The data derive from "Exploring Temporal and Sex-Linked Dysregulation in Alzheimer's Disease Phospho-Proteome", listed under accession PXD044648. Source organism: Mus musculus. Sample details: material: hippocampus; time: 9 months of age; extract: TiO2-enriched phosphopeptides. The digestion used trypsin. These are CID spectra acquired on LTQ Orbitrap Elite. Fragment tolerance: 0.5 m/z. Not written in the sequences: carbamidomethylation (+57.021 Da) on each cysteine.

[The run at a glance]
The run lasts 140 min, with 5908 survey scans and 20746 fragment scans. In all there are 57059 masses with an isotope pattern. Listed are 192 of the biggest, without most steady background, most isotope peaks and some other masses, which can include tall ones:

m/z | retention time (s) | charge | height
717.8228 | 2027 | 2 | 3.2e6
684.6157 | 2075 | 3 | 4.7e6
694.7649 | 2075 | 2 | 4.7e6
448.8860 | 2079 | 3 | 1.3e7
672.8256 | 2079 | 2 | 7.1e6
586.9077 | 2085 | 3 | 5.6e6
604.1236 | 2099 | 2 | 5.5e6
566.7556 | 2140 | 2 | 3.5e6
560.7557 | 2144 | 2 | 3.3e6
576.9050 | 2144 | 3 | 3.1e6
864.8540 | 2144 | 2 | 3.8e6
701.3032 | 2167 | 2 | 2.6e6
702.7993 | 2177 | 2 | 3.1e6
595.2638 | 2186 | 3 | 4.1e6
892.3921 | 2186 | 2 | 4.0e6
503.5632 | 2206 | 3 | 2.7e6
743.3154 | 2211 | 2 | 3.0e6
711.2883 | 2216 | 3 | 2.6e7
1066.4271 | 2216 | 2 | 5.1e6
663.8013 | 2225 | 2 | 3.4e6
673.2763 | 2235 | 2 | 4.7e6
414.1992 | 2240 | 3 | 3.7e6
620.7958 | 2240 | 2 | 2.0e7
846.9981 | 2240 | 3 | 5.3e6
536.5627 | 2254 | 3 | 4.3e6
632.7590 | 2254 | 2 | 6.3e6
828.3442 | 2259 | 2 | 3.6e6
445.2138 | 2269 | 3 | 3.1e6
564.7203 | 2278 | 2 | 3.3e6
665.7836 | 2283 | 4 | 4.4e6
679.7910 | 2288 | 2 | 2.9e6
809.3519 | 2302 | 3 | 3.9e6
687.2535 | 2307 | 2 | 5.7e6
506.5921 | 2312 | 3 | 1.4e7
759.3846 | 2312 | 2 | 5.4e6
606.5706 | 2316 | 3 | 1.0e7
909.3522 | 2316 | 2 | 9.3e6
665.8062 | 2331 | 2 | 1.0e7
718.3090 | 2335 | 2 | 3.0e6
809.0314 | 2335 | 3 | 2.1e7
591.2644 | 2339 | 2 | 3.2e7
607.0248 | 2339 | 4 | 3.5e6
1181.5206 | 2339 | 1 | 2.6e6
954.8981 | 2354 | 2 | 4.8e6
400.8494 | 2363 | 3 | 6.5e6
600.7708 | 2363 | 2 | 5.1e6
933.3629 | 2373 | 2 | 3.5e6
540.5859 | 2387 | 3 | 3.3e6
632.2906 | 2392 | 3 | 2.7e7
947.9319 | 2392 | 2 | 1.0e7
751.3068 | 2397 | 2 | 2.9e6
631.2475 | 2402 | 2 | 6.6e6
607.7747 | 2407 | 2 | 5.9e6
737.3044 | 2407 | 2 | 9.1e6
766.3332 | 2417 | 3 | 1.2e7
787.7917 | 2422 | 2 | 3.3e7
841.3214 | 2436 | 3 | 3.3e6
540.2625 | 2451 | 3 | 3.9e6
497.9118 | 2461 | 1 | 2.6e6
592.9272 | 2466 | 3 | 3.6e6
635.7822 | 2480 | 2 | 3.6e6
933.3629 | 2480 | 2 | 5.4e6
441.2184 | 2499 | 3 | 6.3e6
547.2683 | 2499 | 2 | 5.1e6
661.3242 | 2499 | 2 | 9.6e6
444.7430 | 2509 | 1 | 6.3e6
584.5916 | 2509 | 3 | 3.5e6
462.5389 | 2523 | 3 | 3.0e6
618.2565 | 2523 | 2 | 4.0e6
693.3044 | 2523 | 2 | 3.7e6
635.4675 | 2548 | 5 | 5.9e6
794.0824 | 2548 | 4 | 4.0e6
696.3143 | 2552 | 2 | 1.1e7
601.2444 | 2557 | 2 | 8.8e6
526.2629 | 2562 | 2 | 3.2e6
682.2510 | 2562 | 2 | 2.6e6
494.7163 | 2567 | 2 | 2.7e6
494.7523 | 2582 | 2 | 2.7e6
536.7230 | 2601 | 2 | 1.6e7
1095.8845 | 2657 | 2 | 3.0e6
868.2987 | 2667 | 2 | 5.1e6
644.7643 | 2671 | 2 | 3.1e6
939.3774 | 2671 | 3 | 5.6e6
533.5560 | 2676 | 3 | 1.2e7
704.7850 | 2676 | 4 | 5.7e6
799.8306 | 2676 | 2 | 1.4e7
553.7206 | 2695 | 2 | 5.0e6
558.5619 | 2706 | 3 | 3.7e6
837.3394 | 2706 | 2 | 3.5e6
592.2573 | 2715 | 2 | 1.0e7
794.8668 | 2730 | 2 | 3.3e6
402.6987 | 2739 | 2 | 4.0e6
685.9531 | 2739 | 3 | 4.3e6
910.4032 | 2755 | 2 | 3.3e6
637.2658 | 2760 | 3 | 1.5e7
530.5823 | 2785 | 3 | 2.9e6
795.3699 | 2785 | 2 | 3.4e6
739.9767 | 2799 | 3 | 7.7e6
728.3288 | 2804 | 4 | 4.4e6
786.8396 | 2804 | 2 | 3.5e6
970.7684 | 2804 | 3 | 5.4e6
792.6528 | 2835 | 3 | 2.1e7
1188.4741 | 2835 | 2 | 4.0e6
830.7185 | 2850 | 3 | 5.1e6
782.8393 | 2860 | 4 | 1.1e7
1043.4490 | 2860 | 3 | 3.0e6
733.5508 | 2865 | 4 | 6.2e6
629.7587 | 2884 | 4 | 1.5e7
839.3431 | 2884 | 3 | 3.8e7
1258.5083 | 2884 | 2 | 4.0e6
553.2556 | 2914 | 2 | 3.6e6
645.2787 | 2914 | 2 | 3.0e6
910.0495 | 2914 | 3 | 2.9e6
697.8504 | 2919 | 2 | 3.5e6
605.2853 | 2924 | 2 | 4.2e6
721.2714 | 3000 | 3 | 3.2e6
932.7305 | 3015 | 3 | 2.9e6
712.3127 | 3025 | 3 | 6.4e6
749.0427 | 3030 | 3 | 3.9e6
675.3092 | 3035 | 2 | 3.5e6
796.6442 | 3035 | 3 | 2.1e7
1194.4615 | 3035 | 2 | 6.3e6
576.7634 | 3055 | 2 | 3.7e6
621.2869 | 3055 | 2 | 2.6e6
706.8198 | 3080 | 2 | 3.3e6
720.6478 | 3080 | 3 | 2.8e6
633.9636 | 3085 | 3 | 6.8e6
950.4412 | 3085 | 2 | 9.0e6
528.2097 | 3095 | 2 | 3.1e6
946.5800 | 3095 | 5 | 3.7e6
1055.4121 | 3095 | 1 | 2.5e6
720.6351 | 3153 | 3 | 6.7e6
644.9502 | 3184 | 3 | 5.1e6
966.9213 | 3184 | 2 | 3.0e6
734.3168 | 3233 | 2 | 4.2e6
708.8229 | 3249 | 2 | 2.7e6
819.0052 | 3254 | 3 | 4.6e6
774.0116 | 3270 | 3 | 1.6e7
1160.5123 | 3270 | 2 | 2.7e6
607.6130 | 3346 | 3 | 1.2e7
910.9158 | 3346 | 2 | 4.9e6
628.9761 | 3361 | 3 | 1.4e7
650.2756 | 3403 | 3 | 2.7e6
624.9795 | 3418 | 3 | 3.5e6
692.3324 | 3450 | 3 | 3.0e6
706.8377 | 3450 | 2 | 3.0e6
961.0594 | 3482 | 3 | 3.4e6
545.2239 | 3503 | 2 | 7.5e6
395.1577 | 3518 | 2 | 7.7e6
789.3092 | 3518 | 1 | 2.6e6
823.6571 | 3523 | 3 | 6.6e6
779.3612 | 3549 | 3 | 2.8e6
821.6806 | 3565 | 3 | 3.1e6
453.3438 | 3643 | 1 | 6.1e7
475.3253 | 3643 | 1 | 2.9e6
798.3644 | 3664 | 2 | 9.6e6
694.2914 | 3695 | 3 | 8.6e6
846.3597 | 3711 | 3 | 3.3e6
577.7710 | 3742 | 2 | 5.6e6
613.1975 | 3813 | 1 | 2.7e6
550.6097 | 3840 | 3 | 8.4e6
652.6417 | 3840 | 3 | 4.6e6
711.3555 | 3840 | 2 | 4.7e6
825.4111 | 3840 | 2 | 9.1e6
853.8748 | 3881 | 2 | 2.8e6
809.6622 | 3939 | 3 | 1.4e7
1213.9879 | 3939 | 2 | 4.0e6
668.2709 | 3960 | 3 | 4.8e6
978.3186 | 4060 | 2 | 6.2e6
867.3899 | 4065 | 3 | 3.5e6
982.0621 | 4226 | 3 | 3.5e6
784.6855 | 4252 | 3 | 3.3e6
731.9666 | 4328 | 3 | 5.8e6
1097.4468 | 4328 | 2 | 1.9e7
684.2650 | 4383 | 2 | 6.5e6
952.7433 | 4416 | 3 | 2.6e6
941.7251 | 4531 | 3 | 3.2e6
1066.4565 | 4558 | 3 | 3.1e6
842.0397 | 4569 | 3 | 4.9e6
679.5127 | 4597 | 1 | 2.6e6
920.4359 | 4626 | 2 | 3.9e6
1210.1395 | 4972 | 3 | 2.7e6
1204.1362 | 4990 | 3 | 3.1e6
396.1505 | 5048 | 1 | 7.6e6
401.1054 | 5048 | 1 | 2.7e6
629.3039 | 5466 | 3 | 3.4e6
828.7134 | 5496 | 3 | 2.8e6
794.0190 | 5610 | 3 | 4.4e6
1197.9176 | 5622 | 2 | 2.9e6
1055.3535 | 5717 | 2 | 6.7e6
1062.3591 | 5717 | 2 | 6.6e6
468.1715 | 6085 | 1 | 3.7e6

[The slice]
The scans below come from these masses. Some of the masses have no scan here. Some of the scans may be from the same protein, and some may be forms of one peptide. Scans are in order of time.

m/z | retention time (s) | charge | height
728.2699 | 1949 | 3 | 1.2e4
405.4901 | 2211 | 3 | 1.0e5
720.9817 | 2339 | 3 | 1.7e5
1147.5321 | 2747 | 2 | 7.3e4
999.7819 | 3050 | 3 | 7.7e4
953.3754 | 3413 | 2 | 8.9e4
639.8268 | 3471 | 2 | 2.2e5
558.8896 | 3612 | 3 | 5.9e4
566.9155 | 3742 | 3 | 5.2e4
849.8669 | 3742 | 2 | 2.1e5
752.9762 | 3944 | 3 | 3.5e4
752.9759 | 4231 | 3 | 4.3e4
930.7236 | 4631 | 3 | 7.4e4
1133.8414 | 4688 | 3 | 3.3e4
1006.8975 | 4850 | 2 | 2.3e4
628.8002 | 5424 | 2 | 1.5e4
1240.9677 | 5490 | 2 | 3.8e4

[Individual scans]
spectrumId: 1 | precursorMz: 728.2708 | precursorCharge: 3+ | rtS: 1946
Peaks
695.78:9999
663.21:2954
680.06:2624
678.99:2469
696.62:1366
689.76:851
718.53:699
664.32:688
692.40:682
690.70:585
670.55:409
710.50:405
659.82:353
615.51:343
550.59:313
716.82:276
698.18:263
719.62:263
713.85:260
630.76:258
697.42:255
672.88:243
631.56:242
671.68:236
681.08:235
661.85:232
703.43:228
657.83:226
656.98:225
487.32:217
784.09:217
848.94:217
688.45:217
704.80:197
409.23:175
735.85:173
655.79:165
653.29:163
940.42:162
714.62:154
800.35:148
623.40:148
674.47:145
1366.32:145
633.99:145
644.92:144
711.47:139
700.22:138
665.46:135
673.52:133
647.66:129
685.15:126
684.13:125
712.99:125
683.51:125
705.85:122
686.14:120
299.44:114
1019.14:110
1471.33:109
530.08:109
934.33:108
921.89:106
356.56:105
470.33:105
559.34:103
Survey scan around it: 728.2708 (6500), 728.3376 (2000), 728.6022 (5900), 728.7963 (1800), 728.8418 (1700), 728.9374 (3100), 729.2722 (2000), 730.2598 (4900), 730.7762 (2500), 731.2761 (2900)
Peak assignments:
y4	487.32
y5 +Q	615.51
y12^2+	689.76
y17^3+	672.88
b17^3+	680.06
p-98^3+	695.78
Peptide call: S(+79.97)GRQES(+79.97)DEDSDSDQPSRK
Estimated probability: 0.35
Next best: S(+79.97)GRQESDEDS(+79.97)DSDQPSRK (prob. 0.30); SGRQES(+79.97)DEDS(+79.97)DSDQPSRK (prob. 0.20); none of these (prob. 0.15)
The peaks do not settle the modification site.
From: RNA polymerase-associated protein CTR9 homolog (Ctr9, Q62018)

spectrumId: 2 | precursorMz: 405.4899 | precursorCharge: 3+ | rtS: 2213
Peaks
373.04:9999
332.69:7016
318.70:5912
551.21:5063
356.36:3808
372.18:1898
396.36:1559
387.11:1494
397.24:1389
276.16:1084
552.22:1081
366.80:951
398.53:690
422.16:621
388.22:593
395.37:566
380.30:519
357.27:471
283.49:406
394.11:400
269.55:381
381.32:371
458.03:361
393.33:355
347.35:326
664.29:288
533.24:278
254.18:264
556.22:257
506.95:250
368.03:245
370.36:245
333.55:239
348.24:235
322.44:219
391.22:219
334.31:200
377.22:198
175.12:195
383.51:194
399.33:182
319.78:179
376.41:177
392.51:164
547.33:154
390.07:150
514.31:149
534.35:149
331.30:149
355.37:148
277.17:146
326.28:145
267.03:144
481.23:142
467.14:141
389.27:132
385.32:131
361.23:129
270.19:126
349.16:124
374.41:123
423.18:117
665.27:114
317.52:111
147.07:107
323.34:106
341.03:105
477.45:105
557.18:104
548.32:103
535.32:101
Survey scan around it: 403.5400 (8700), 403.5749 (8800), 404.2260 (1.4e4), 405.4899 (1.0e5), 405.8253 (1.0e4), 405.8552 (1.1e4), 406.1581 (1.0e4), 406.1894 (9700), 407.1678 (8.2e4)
Peak assignments:
y3 +CDK	422.16
y4 +E	551.21
y4^2+	276.16
b5	664.29
b5^2+	332.69
p-98^3+	373.04
y3 isotope	423.18
y4 isotope	552.22
b5 isotope	665.27
Peptide call: HYS(+79.97)PVECDK
Estimated probability: 0.80
Next best: HY(+79.97)SPVECDK (prob. 0.15)
The peaks do not settle the modification site.
From: Disks large homolog 2 (Dlg2, Q91XM9)

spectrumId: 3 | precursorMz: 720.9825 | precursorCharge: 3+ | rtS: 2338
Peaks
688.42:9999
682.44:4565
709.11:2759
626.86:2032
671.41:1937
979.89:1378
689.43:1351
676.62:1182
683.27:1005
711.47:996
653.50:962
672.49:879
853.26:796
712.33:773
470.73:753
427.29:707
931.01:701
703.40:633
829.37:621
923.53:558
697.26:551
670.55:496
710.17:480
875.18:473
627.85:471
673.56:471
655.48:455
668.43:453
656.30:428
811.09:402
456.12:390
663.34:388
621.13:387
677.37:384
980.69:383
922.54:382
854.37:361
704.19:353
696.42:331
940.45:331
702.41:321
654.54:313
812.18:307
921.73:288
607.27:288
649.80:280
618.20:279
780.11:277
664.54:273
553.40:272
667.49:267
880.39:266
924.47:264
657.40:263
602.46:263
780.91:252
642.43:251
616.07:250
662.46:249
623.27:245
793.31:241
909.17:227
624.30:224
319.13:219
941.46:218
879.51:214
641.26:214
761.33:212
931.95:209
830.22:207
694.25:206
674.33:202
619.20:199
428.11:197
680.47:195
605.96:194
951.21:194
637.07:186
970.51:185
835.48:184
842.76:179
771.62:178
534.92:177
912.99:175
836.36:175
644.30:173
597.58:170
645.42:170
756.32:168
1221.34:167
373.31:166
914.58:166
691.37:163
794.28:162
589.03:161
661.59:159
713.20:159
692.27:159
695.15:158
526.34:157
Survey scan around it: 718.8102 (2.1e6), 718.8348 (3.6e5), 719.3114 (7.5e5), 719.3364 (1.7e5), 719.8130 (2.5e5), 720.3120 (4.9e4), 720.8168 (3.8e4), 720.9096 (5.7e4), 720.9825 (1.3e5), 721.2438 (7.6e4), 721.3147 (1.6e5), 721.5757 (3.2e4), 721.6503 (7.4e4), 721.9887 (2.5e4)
Peak assignments:
y3 +GSR	319.13
y4 +H	456.12
y6 +SV	642.43
y9 +SPN	940.45
y12^2+ +PSQ	626.86
y15^2+ +HTS(+79.97)	829.37
y18^2+ +LST	979.89
y19^3+ +S	682.44
b6	641.26
b6-18	623.27
b14-98^2+	711.47
p-98^3+	688.42
y9 isotope	941.46
Peptide call: DSLSTHTS(+79.97)PSQSPNSVHGSR
Estimated probability: 0.85
Next best: DSLSTHT(+79.97)SPSQSPNSVHGSR (prob. 0.10)
The peaks do not settle the modification site.
From: Rabenosyn-5 (Rbsn, Q80Y56)

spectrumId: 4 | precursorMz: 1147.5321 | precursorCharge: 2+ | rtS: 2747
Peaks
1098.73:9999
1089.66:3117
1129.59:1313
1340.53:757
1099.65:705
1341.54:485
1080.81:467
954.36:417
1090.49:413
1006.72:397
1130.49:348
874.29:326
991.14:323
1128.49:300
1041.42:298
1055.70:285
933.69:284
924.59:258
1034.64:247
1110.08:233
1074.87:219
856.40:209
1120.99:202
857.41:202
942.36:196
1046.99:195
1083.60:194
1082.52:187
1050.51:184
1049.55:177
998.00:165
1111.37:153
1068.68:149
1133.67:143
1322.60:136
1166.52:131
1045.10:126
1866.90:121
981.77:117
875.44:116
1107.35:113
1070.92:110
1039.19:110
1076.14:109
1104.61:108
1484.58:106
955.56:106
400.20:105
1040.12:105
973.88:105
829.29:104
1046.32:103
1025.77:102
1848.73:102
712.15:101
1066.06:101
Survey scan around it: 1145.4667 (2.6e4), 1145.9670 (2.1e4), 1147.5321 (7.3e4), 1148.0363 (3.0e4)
Peak assignments:
y9	954.36
y18^2+	991.14
b9	1041.42
b10 +S	1128.49
b12 +PD	1340.53
y4-98	400.20
y9-98	856.40
y19-98^2+	1006.72
b18-98^2+	933.69
p-98^2+	1098.73
y9 isotope	955.56
b12 isotope	1341.54
Peptide call: SPERTEEVLSPDGSPSKS(+79.97)PSK
Estimated probability: 0.75
Next best: SPERTEEVLSPDGSPSKSPS(+79.97)K (prob. 0.10); SPERTEEVLSPDGSPS(+79.97)KSPSK (prob. 0.05)
The peaks do not settle the modification site.
From: Gamma-adducin (Add3, Q9QYB5)

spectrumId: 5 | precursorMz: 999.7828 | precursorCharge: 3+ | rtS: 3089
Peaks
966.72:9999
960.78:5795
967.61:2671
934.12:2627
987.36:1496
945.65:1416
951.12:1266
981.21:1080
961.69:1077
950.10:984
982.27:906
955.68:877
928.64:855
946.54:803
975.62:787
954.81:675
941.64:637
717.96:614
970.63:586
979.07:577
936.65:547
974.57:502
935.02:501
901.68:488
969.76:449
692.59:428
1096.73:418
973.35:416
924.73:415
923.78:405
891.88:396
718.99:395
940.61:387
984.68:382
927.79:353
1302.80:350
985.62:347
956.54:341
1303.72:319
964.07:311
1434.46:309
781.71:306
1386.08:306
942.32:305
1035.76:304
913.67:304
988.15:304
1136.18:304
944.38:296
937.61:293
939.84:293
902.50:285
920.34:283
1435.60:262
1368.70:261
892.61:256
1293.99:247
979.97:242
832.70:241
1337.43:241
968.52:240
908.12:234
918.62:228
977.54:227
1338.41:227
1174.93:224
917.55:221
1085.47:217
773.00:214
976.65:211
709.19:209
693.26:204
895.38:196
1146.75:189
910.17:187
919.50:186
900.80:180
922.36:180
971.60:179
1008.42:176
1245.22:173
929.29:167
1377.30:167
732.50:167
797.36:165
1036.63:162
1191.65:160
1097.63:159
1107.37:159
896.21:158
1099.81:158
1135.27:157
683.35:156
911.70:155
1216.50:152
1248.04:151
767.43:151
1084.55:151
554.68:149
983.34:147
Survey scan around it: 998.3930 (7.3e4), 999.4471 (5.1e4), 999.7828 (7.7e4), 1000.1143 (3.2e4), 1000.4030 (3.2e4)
Peak assignments:
y16^2+	945.65
y22^2+	1302.80
y23^2+ +S(+79.97)	1386.08
b16^2+	928.64
b23^2+	1368.70
y17-98^2+	987.36
b17-98^2+	944.38
p-98^3+	966.72
Peptide call: SHS(+79.97)PTHTPT(+79.97)PETKPPTEDELHQQIK at M+2
Estimated probability: 0.35
Next best: SHSPTHT(+79.97)PT(+79.97)PETKPPTEDELHQQIK at M+2 (prob. 0.15); S(+79.97)HSPTHTPT(+79.97)PETKPPTEDELHQQIK at M+2 (prob. 0.10); SHS(+79.97)PTHT(+79.97)PTPETKPPTEDELHQQIK at M+2 (prob. 0.10); none of these (prob. 0.30)
The peaks do not settle the modification site.
From: Regulator of G-protein signaling 7 (Rgs7, O54829), if the peptide is right

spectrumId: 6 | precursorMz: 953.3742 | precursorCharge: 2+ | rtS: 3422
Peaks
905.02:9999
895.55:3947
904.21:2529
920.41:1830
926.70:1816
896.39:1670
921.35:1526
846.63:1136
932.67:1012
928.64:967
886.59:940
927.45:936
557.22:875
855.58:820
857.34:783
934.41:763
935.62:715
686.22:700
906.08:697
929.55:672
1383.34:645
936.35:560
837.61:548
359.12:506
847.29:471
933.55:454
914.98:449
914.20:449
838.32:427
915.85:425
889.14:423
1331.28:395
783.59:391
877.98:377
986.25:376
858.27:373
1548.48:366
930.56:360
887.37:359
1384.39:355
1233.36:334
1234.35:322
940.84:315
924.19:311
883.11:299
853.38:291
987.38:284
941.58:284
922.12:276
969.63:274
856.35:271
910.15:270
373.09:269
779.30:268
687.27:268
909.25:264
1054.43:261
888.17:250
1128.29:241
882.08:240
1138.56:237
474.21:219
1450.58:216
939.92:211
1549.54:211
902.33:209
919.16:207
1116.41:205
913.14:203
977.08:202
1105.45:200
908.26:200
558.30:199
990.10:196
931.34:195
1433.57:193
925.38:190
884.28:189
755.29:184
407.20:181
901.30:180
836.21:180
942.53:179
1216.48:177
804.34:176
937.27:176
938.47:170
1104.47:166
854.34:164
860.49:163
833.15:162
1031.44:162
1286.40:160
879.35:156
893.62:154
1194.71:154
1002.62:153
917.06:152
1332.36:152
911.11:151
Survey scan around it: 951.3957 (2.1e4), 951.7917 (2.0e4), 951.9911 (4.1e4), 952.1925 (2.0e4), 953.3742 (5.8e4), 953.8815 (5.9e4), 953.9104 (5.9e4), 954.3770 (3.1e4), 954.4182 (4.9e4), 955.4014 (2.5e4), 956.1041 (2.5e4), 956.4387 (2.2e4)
Peak assignments:
y3 +PEK	373.09
y5 +PS	557.22
y6 +E	686.22
y8 +GN	857.34
y9 +E	986.25
y12 +S(+79.97)TE	1383.34
b7	920.41
b7-18	902.33
b11-18	1331.28
p-98^2+	904.21
y5 isotope	558.30
y6 isotope	687.27
y8 isotope	858.27
y9 isotope	987.38
y12 isotope	1384.39
Peptide call: ELS(+79.97)LS(+79.97)TEEGNEPSPEK
Estimated probability: 0.80
Next best: ELS(+79.97)LST(+79.97)EEGNEPSPEK (prob. 0.10)
The peaks do not settle the modification site.
From: Transcription factor HIVEP2 (Hivep2, Q3UHF7)

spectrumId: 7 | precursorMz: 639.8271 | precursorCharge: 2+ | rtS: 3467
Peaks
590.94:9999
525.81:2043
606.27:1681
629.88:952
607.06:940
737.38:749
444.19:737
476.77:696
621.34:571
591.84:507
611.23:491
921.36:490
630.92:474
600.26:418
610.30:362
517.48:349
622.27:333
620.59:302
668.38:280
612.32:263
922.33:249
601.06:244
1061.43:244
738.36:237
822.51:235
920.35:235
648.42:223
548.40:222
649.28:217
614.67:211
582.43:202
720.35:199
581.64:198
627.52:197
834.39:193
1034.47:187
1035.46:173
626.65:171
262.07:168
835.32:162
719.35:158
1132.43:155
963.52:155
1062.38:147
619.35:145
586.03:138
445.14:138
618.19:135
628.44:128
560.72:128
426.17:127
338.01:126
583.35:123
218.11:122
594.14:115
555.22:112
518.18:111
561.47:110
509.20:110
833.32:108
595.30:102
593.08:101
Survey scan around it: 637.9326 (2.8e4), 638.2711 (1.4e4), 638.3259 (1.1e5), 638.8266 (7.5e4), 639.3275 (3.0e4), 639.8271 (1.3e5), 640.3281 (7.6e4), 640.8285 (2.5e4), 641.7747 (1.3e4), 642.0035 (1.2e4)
Peak assignments:
y8^2+	525.81
b5	590.94
a8	920.35
b5 isotope	591.84
Peptide call: QVESFEDLRR
Estimated probability: 0.90
Next best: none in contention
From: THO complex subunit 2 (Thoc2, B1AZI6)

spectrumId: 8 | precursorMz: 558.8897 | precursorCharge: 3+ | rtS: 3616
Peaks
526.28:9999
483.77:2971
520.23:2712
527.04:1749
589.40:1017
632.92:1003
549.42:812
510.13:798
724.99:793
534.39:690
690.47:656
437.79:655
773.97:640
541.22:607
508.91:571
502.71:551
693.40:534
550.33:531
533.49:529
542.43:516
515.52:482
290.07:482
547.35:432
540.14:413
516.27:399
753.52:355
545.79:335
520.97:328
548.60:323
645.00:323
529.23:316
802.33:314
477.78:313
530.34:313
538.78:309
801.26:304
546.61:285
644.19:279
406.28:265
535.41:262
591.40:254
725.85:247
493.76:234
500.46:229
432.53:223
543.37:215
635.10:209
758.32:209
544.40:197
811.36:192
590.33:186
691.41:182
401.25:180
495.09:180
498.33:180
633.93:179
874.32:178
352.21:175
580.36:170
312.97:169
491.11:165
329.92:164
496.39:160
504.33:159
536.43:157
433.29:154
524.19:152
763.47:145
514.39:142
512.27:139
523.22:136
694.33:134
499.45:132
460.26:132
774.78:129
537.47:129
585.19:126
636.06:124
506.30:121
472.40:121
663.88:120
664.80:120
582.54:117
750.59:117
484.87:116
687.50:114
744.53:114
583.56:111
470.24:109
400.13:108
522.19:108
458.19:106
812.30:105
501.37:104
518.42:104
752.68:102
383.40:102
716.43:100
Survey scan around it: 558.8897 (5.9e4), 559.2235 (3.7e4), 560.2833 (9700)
Peak assignments:
y2 +DR	290.07
y4 +WD	591.40
y7^2+ +PGE	437.79
y9^2+ +FR	589.40
y10^2+ +S	632.92
y11^2+ +D	690.47
y12^2+ +S(+79.97)	773.97
y13^2+ +G	802.33
b7	801.26
y12-98^3+	483.77
b10-98^2+	493.76
b12-98^2+	644.19
p-98^3+	526.28
Peptide call: AGS(+79.97)DSFRPGEWDDR
Estimated probability: 0.98
Next best: none in contention
From: Protein lifeguard 3 (Tmbim1, Q8BJZ3)

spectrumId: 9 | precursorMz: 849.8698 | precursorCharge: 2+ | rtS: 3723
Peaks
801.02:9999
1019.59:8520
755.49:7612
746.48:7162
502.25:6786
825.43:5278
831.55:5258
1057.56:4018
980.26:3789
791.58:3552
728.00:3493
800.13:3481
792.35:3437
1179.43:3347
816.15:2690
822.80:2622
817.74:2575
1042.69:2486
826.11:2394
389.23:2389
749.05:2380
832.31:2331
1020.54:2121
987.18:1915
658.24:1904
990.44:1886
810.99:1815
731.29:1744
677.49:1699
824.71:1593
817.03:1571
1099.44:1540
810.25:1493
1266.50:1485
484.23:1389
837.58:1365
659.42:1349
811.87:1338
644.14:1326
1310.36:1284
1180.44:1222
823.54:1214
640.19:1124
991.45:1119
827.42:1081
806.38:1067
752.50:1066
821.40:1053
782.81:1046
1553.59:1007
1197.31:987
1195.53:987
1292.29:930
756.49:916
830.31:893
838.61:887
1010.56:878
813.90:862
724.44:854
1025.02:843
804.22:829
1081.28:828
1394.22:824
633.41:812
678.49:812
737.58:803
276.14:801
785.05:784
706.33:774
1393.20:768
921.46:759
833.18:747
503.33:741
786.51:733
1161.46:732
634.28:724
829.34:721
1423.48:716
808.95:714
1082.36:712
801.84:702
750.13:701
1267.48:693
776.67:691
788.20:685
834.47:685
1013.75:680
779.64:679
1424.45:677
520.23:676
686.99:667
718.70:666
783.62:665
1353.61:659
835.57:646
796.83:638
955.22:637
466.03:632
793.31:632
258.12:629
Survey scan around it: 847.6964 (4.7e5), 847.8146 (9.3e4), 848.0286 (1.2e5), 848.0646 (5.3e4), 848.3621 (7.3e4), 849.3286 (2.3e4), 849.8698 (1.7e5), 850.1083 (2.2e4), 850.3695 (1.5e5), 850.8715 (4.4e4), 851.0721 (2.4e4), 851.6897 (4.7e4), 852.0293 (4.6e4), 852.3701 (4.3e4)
Peak assignments:
y2 +EK	276.14
y3 +L	389.23
y4 +L	502.25
y6 +GV	658.24
y7 +P	755.49
y9 +S(+79.97)P	1019.59
y10 +C	1179.43
y11 +S	1266.50
y12 +S	1353.61
y12^2+	677.49
y13^2+ +T	728.00
b5	520.23
b11	1197.31
b12 +L	1310.36
b13 +L	1423.48
y2-18	258.12
y4-18	484.23
y8-18	834.47
y9-98	921.46
y10-18	1161.46
b7-18	829.34
b11-98	1099.44
p-98^2+	801.02
y4 isotope	503.33
y7 isotope	756.49
y9 isotope	1020.54
y10 isotope	1180.44
y11 isotope	1267.48
b13 isotope	1424.45
Peptide call: EDTSSCS(+79.97)PPGVLLEK
Estimated probability: 0.98
Next best: none in contention
From: Rho GTPase-activating protein 39 (Arhgap39, P59281)

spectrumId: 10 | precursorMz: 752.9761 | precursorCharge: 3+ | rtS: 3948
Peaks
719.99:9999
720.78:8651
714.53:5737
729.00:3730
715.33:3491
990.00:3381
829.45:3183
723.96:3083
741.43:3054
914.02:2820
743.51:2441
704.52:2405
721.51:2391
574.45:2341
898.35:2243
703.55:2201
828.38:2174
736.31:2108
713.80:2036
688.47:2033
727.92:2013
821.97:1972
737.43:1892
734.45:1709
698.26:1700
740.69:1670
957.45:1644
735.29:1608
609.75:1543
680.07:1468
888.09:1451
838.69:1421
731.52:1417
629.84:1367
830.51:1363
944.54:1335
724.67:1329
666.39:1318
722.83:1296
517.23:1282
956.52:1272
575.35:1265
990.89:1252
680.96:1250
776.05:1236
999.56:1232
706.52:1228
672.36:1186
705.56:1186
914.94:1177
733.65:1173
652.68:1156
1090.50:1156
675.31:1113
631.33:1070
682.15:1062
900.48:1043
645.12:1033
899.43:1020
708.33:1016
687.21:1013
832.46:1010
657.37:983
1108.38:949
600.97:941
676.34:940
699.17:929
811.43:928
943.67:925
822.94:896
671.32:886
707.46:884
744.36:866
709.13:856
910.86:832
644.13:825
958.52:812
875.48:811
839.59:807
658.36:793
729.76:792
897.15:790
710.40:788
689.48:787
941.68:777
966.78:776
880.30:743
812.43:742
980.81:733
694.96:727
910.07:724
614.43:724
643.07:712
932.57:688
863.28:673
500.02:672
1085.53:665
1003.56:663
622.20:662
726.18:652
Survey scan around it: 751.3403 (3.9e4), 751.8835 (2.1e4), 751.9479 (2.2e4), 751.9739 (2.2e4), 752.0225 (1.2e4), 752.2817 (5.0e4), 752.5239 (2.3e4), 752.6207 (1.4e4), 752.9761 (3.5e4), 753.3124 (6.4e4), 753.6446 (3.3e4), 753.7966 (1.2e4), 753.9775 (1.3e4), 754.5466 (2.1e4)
Peak assignments:
y5	517.23
y6 +T(+79.97)	698.26
y7 +L	811.43
y8 +S	898.35
y9 +T	999.56
y11^2+ +PM	614.43
y13^2+ +RS(+79.97)	776.05
y14^2+ +L	832.46
y15^2+ +E	897.15
y17^2+ +GE	990.00
b7	863.28
b10^2+ +S(+79.97)PM	629.84
b12^2+ +TS	723.96
y8-18	880.30
b8-98	932.57
b13-98^2+	731.52
p-98^3+	719.99
y6 isotope	699.17
y8 isotope	899.43
Peptide call: DYGEELRS(+79.97)PMTSLT(+79.97)PGESK
Estimated probability: 0.90
Next best: none in contention
From: Synaptotagmin-11 (Syt11, Q9R0N3)

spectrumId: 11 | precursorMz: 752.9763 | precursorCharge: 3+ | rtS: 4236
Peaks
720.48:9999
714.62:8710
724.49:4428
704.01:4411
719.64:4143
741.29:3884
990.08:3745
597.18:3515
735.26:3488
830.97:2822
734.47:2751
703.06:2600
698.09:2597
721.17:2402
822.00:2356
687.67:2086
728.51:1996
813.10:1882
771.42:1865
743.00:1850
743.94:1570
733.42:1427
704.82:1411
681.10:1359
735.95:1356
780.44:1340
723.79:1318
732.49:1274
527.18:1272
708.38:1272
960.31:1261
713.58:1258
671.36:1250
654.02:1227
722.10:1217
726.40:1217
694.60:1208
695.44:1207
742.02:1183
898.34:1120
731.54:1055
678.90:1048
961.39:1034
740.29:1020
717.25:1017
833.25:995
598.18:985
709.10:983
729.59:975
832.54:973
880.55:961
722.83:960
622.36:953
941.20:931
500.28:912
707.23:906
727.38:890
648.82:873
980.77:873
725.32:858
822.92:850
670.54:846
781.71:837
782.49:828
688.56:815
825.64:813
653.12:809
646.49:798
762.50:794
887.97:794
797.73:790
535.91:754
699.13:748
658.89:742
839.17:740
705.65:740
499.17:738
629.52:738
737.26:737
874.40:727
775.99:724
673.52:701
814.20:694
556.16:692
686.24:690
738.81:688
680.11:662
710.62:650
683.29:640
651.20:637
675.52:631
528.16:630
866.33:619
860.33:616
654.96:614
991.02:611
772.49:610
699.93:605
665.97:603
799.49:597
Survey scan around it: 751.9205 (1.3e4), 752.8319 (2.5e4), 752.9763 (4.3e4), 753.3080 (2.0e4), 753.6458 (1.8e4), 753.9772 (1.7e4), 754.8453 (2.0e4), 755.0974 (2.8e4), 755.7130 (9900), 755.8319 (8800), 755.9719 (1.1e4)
Same precursor as scan 10, but 5 min later. A modification may sit on another residue here, which would move the fragments between the two sites. Recurring here: scan 10's b12^2+, y8, y13^2+, y14^2+ and y17^2+.
Peak assignments:
y5	597.18
y8 +SLT	898.34
y13^2+	775.99
y14^2+ +L	832.54
y17^2+ +GEE	990.08
b6	707.23
b12^2+	723.79
b13^2+ +L	780.44
y5-98	499.17
b13-98^2+	731.54
y4 or y9^2+	500.28
y12^2+ or y6	698.09
y18^3+ or b12-18^2+	714.62
p-98^3+	720.48
y5 isotope	598.18
Peptide call: DYGEELRS(+79.97)PMTSLTPGES(+79.97)K
Estimated probability: 0.55
Next best: DYGEELRSPMTS(+79.97)LTPGES(+79.97)K (prob. 0.25); DYGEELRSPMT(+79.97)SLTPGES(+79.97)K (prob. 0.10)
The peaks do not settle the modification site.
From: Synaptotagmin-11 (Syt11, Q9R0N3)

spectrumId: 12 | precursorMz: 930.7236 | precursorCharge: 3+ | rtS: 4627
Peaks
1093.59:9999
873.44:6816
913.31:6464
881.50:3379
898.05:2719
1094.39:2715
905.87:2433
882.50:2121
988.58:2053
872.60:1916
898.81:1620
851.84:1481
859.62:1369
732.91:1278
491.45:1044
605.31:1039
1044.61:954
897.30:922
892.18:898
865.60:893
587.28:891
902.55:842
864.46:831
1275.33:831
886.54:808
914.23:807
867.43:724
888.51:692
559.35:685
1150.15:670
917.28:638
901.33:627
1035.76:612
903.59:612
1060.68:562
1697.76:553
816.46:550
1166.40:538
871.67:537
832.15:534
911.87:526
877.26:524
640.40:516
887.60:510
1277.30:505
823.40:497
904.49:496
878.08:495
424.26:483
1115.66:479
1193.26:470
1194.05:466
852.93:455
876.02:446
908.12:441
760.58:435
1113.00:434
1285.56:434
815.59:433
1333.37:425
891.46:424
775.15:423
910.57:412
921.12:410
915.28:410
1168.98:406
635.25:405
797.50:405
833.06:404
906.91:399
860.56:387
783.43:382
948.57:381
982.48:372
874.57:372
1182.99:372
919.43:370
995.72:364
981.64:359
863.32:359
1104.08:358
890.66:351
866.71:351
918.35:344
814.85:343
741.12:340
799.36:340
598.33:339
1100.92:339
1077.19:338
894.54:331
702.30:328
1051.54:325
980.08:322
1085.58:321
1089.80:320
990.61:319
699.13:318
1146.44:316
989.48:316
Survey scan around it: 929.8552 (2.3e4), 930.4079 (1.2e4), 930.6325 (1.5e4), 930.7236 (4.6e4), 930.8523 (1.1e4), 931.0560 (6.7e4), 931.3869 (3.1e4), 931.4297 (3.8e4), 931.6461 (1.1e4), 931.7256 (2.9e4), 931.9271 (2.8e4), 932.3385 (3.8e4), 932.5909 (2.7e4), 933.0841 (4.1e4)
Peak assignments:
y6	640.40
y9^2+ +PED	491.45
y19^2+	988.58
y21^2+ +PI	1093.59
y22^2+ +I	1150.15
y24^2+ +YS	1275.33
b6	605.31
b7 +P	702.30
b8 +I	815.59
b9 +S(+79.97)	982.48
b6-18	587.28
b8-18	797.50
y21-98^2+ or y20^2+	1044.61
p-98^3+	898.05
Peptide call: GAIYSIPIS(+79.97)EDGGGGSST(+79.97)PEDPAEAPR
Estimated probability: 0.30
Next best: GAIYSIPISEDGGGGSS(+79.97)T(+79.97)PEDPAEAPR (prob. 0.20); GAIYSIPISEDGGGGS(+79.97)ST(+79.97)PEDPAEAPR (prob. 0.20); GAIYSIPIS(+79.97)EDGGGGSS(+79.97)TPEDPAEAPR (prob. 0.10); none of these (prob. 0.20)
The peaks do not settle the modification site.
From: Brevican core protein (Bcan, Q61361), if the peptide is right

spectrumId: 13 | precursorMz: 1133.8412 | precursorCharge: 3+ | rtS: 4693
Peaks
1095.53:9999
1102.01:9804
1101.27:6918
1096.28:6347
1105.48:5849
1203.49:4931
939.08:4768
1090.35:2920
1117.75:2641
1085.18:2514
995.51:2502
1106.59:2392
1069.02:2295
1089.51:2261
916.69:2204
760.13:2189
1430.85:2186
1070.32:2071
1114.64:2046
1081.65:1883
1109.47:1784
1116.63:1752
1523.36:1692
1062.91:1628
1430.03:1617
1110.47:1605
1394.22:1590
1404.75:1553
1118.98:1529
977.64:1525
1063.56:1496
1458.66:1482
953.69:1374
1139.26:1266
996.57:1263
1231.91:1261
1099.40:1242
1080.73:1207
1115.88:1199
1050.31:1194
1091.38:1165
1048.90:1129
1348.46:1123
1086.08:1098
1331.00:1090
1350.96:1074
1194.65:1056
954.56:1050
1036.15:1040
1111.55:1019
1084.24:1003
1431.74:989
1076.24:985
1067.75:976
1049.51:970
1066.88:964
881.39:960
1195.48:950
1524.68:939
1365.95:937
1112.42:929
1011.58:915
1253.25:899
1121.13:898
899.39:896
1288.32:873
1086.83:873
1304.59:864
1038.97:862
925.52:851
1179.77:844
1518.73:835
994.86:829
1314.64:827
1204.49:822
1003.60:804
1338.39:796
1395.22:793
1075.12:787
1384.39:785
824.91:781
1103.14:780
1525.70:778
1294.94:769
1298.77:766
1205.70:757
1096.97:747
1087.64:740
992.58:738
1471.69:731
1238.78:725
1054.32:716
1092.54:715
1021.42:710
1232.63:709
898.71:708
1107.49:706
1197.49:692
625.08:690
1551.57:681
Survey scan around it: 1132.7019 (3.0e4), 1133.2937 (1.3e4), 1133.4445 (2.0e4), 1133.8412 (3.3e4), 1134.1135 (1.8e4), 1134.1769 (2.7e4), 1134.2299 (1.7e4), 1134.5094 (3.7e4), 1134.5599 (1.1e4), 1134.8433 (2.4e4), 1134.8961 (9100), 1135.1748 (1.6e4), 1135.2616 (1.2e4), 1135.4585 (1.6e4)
Peak assignments:
y13	1471.69
y20^2+	1139.26
b9	995.51
b10-18	1105.48
b21-98^2+	1117.75
a10	1095.53
y19^2+ or y20-98^2+	1090.35
p-98^3+	1101.27
b9 isotope	996.57
b10-18 isotope	1106.59
Peptide call: ELLEEGPQVQPSS(+79.97)EPEVSSTQEDLFDQSSK
Estimated probability: 0.30
Next best: ELLEEGPQVQPSSEPEVS(+79.97)STQEDLFDQSSK (prob. 0.20); ELLEEGPQVQPS(+79.97)SEPEVSSTQEDLFDQSSK (prob. 0.20); ELLEEGPQVQPSSEPEVSS(+79.97)TQEDLFDQSSK (prob. 0.05); none of these (prob. 0.25)
The peaks do not settle the modification site.
From: TP53-binding protein 1 (Tp53bp1, P70399), if the peptide is right

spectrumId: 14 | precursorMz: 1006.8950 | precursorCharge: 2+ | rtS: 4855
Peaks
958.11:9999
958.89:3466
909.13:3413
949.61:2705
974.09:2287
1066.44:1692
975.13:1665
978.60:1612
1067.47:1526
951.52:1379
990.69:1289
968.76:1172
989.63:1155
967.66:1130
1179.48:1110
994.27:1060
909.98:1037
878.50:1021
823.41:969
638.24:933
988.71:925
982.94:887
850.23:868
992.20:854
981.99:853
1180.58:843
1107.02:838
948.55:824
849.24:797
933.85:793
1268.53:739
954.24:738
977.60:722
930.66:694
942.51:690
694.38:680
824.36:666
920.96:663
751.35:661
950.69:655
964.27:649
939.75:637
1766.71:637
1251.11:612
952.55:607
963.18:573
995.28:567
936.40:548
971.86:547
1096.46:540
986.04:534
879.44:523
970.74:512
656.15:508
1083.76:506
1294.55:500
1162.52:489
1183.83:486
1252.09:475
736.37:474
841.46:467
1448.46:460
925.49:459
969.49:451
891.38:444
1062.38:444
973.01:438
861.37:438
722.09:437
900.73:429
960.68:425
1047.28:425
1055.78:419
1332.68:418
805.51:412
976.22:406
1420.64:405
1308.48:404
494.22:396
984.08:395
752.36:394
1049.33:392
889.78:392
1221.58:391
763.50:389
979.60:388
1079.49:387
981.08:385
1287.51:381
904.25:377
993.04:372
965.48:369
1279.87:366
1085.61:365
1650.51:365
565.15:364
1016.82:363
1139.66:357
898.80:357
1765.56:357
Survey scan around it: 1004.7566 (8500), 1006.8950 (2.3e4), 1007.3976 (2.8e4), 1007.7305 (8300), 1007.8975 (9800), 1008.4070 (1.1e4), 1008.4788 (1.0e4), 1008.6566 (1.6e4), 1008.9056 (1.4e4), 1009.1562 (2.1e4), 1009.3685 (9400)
Peak assignments:
y4	494.22
y5 +A	565.15
y6 +E	694.38
y7 +E	823.41
y8 +Q	951.52
y9 +D	1066.44
y10 +L	1179.48
b9	1062.38
b12 +QEE	1448.46
b14 +AM	1650.51
b15 +D	1765.56
y15-98^2+	850.23
b7-98	736.37
b11-98	1221.58
p-98^2+	958.11
y7 isotope	824.36
y8 isotope	952.55
y10 isotope	1180.58
Peptide call: SEALS(+79.97)S(+79.97)VLDQEEAMDTK
Estimated probability: 0.45
Next best: S(+79.97)EALSS(+79.97)VLDQEEAMDTK (prob. 0.30); S(+79.97)EALS(+79.97)SVLDQEEAMDTK (prob. 0.20)
The peaks do not settle the modification site.
From: TP53-binding protein 1 (Tp53bp1, P70399)

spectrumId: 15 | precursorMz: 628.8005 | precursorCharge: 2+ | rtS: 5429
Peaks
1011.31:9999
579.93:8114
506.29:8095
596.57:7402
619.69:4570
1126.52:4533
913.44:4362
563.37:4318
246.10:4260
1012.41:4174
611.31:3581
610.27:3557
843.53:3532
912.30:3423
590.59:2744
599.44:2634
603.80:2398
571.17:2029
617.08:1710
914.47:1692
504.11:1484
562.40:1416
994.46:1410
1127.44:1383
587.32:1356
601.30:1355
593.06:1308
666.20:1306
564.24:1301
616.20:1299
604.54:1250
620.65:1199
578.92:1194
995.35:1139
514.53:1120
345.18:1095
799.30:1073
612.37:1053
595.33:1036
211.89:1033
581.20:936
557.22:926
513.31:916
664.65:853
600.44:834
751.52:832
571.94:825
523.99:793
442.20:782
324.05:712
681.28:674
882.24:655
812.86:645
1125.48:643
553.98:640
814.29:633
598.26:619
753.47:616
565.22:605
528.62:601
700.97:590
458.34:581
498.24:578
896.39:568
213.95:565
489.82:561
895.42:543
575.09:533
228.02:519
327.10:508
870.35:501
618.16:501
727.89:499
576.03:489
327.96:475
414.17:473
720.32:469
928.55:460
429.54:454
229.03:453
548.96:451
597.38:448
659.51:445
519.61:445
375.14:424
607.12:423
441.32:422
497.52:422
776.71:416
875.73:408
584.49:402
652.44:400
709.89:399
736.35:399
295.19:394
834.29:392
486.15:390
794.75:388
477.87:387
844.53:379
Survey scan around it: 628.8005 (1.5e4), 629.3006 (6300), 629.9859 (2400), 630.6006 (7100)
Peak assignments:
y2 +NL	246.10
y3 +V	345.18
y4 +L	458.34
y5 +E	587.32
y7 +S(+79.97)Q	882.24
b3 +QFV	375.14
b6 +S(+79.97)QE	799.30
b7 +L	912.30
b8 +V	1011.31
b9 +N	1125.48
y2-18	228.02
b7-98	814.29
b7-17	895.42
b8-98	913.44
b8-17	994.46
p-98^2+	579.93
p-18^2+	619.69
b8-98 isotope	914.47
b8-17 isotope	995.35
b8 isotope	1012.41
Peptide call: QFVS(+79.97)QELVNL
Estimated probability: 0.99
Next best: none in contention
From: Alpha/beta hydrolase domain-containing protein 17B (Abhd17b, Q7M759)

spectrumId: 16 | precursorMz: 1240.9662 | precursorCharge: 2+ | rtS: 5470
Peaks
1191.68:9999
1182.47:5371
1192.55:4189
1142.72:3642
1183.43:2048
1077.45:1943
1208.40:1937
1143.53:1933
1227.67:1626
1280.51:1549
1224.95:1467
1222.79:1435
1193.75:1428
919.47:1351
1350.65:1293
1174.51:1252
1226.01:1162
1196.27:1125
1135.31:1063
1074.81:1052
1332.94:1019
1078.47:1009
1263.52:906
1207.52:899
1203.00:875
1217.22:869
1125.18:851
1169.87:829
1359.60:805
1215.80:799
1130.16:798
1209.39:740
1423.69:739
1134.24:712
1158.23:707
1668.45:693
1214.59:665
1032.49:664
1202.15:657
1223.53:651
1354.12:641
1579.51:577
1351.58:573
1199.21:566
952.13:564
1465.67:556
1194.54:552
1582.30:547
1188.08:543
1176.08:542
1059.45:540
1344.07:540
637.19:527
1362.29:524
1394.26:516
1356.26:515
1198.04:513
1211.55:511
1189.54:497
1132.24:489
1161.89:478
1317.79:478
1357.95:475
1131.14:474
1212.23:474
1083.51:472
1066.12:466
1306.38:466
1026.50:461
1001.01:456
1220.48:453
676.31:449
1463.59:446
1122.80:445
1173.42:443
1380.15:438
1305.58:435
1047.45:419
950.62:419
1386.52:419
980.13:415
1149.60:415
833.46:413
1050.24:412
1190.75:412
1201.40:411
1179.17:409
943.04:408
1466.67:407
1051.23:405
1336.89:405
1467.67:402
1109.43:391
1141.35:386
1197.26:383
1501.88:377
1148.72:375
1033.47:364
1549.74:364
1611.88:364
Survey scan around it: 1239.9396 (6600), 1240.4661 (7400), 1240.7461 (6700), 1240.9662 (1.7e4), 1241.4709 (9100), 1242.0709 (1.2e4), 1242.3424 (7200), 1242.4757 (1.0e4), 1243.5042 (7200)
Peak assignments:
y9	919.47
y11 +GT	1077.45
y12 +W	1263.52
y13 +S	1350.65
y14 +D	1465.67
b10	1217.22
y11-18	1059.45
b6-98	637.19
b9-98	1032.49
b11-98	1305.58
b13-98	1463.59
p-98^2+	1191.68
b9-98 isotope	1033.47
y11 isotope	1078.47
y13 isotope	1351.58
y14 isotope	1466.67
Peptide call: S(+79.97)FFTDGS(+79.97)LDSWGTSEDADAPSK at M+1
Estimated probability: 0.65
Next best: S(+79.97)FFT(+79.97)DGSLDSWGTSEDADAPSK at M+1 (prob. 0.10); SFFT(+79.97)DGS(+79.97)LDSWGTSEDADAPSK at M+1 (prob. 0.05); none of these (prob. 0.20)
The peaks do not settle the modification site.
From: Rho GTPase-activating protein 23 (Arhgap23, Q69ZH9)

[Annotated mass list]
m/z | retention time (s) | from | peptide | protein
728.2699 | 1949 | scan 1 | S(+79.97)GRQES(+79.97)DEDSDSDQPSRK (site uncertain) | Ctr9
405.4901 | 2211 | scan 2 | HYS(+79.97)PVECDK (site uncertain) | Dlg2
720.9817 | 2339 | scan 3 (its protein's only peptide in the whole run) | DSLSTHTS(+79.97)PSQSPNSVHGSR (site uncertain) | Rbsn (rests on one peptide)
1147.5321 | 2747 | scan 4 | SPERTEEVLSPDGSPSKS(+79.97)PSK (site uncertain) | Add3
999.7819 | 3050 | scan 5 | SHS(+79.97)PTHTPT(+79.97)PETKPPTEDELHQQIK at M+2 (only a guess) | Rgs7, if the peptide is right
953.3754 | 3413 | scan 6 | ELS(+79.97)LS(+79.97)TEEGNEPSPEK (site uncertain) | Hivep2
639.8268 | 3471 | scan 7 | QVESFEDLRR | Thoc2
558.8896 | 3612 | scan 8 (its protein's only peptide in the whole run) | AGS(+79.97)DSFRPGEWDDR | Tmbim1 (rests on one peptide)
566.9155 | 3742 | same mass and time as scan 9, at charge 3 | EDTSSCS(+79.97)PPGVLLEK | Arhgap39
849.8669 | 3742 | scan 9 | EDTSSCS(+79.97)PPGVLLEK | Arhgap39
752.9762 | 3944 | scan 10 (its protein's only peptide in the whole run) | DYGEELRS(+79.97)PMTSLT(+79.97)PGESK | Syt11 (rests on one peptide)
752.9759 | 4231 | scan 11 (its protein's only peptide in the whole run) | DYGEELRS(+79.97)PMTSLTPGES(+79.97)K (site uncertain) | Syt11 (rests on one peptide)
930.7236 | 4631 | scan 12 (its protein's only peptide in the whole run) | GAIYSIPIS(+79.97)EDGGGGSST(+79.97)PEDPAEAPR (only a guess) | Bcan, if the peptide is right (rests on one peptide)
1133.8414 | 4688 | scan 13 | ELLEEGPQVQPSS(+79.97)EPEVSSTQEDLFDQSSK (only a guess) | Tp53bp1, if the peptide is right
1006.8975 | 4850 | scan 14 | SEALS(+79.97)S(+79.97)VLDQEEAMDTK (site uncertain) | Tp53bp1
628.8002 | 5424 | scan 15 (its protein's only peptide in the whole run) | QFVS(+79.97)QELVNL | Abhd17b (rests on one peptide)
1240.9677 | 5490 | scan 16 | S(+79.97)FFTDGS(+79.97)LDSWGTSEDADAPSK at M+1 (site uncertain) | Arhgap23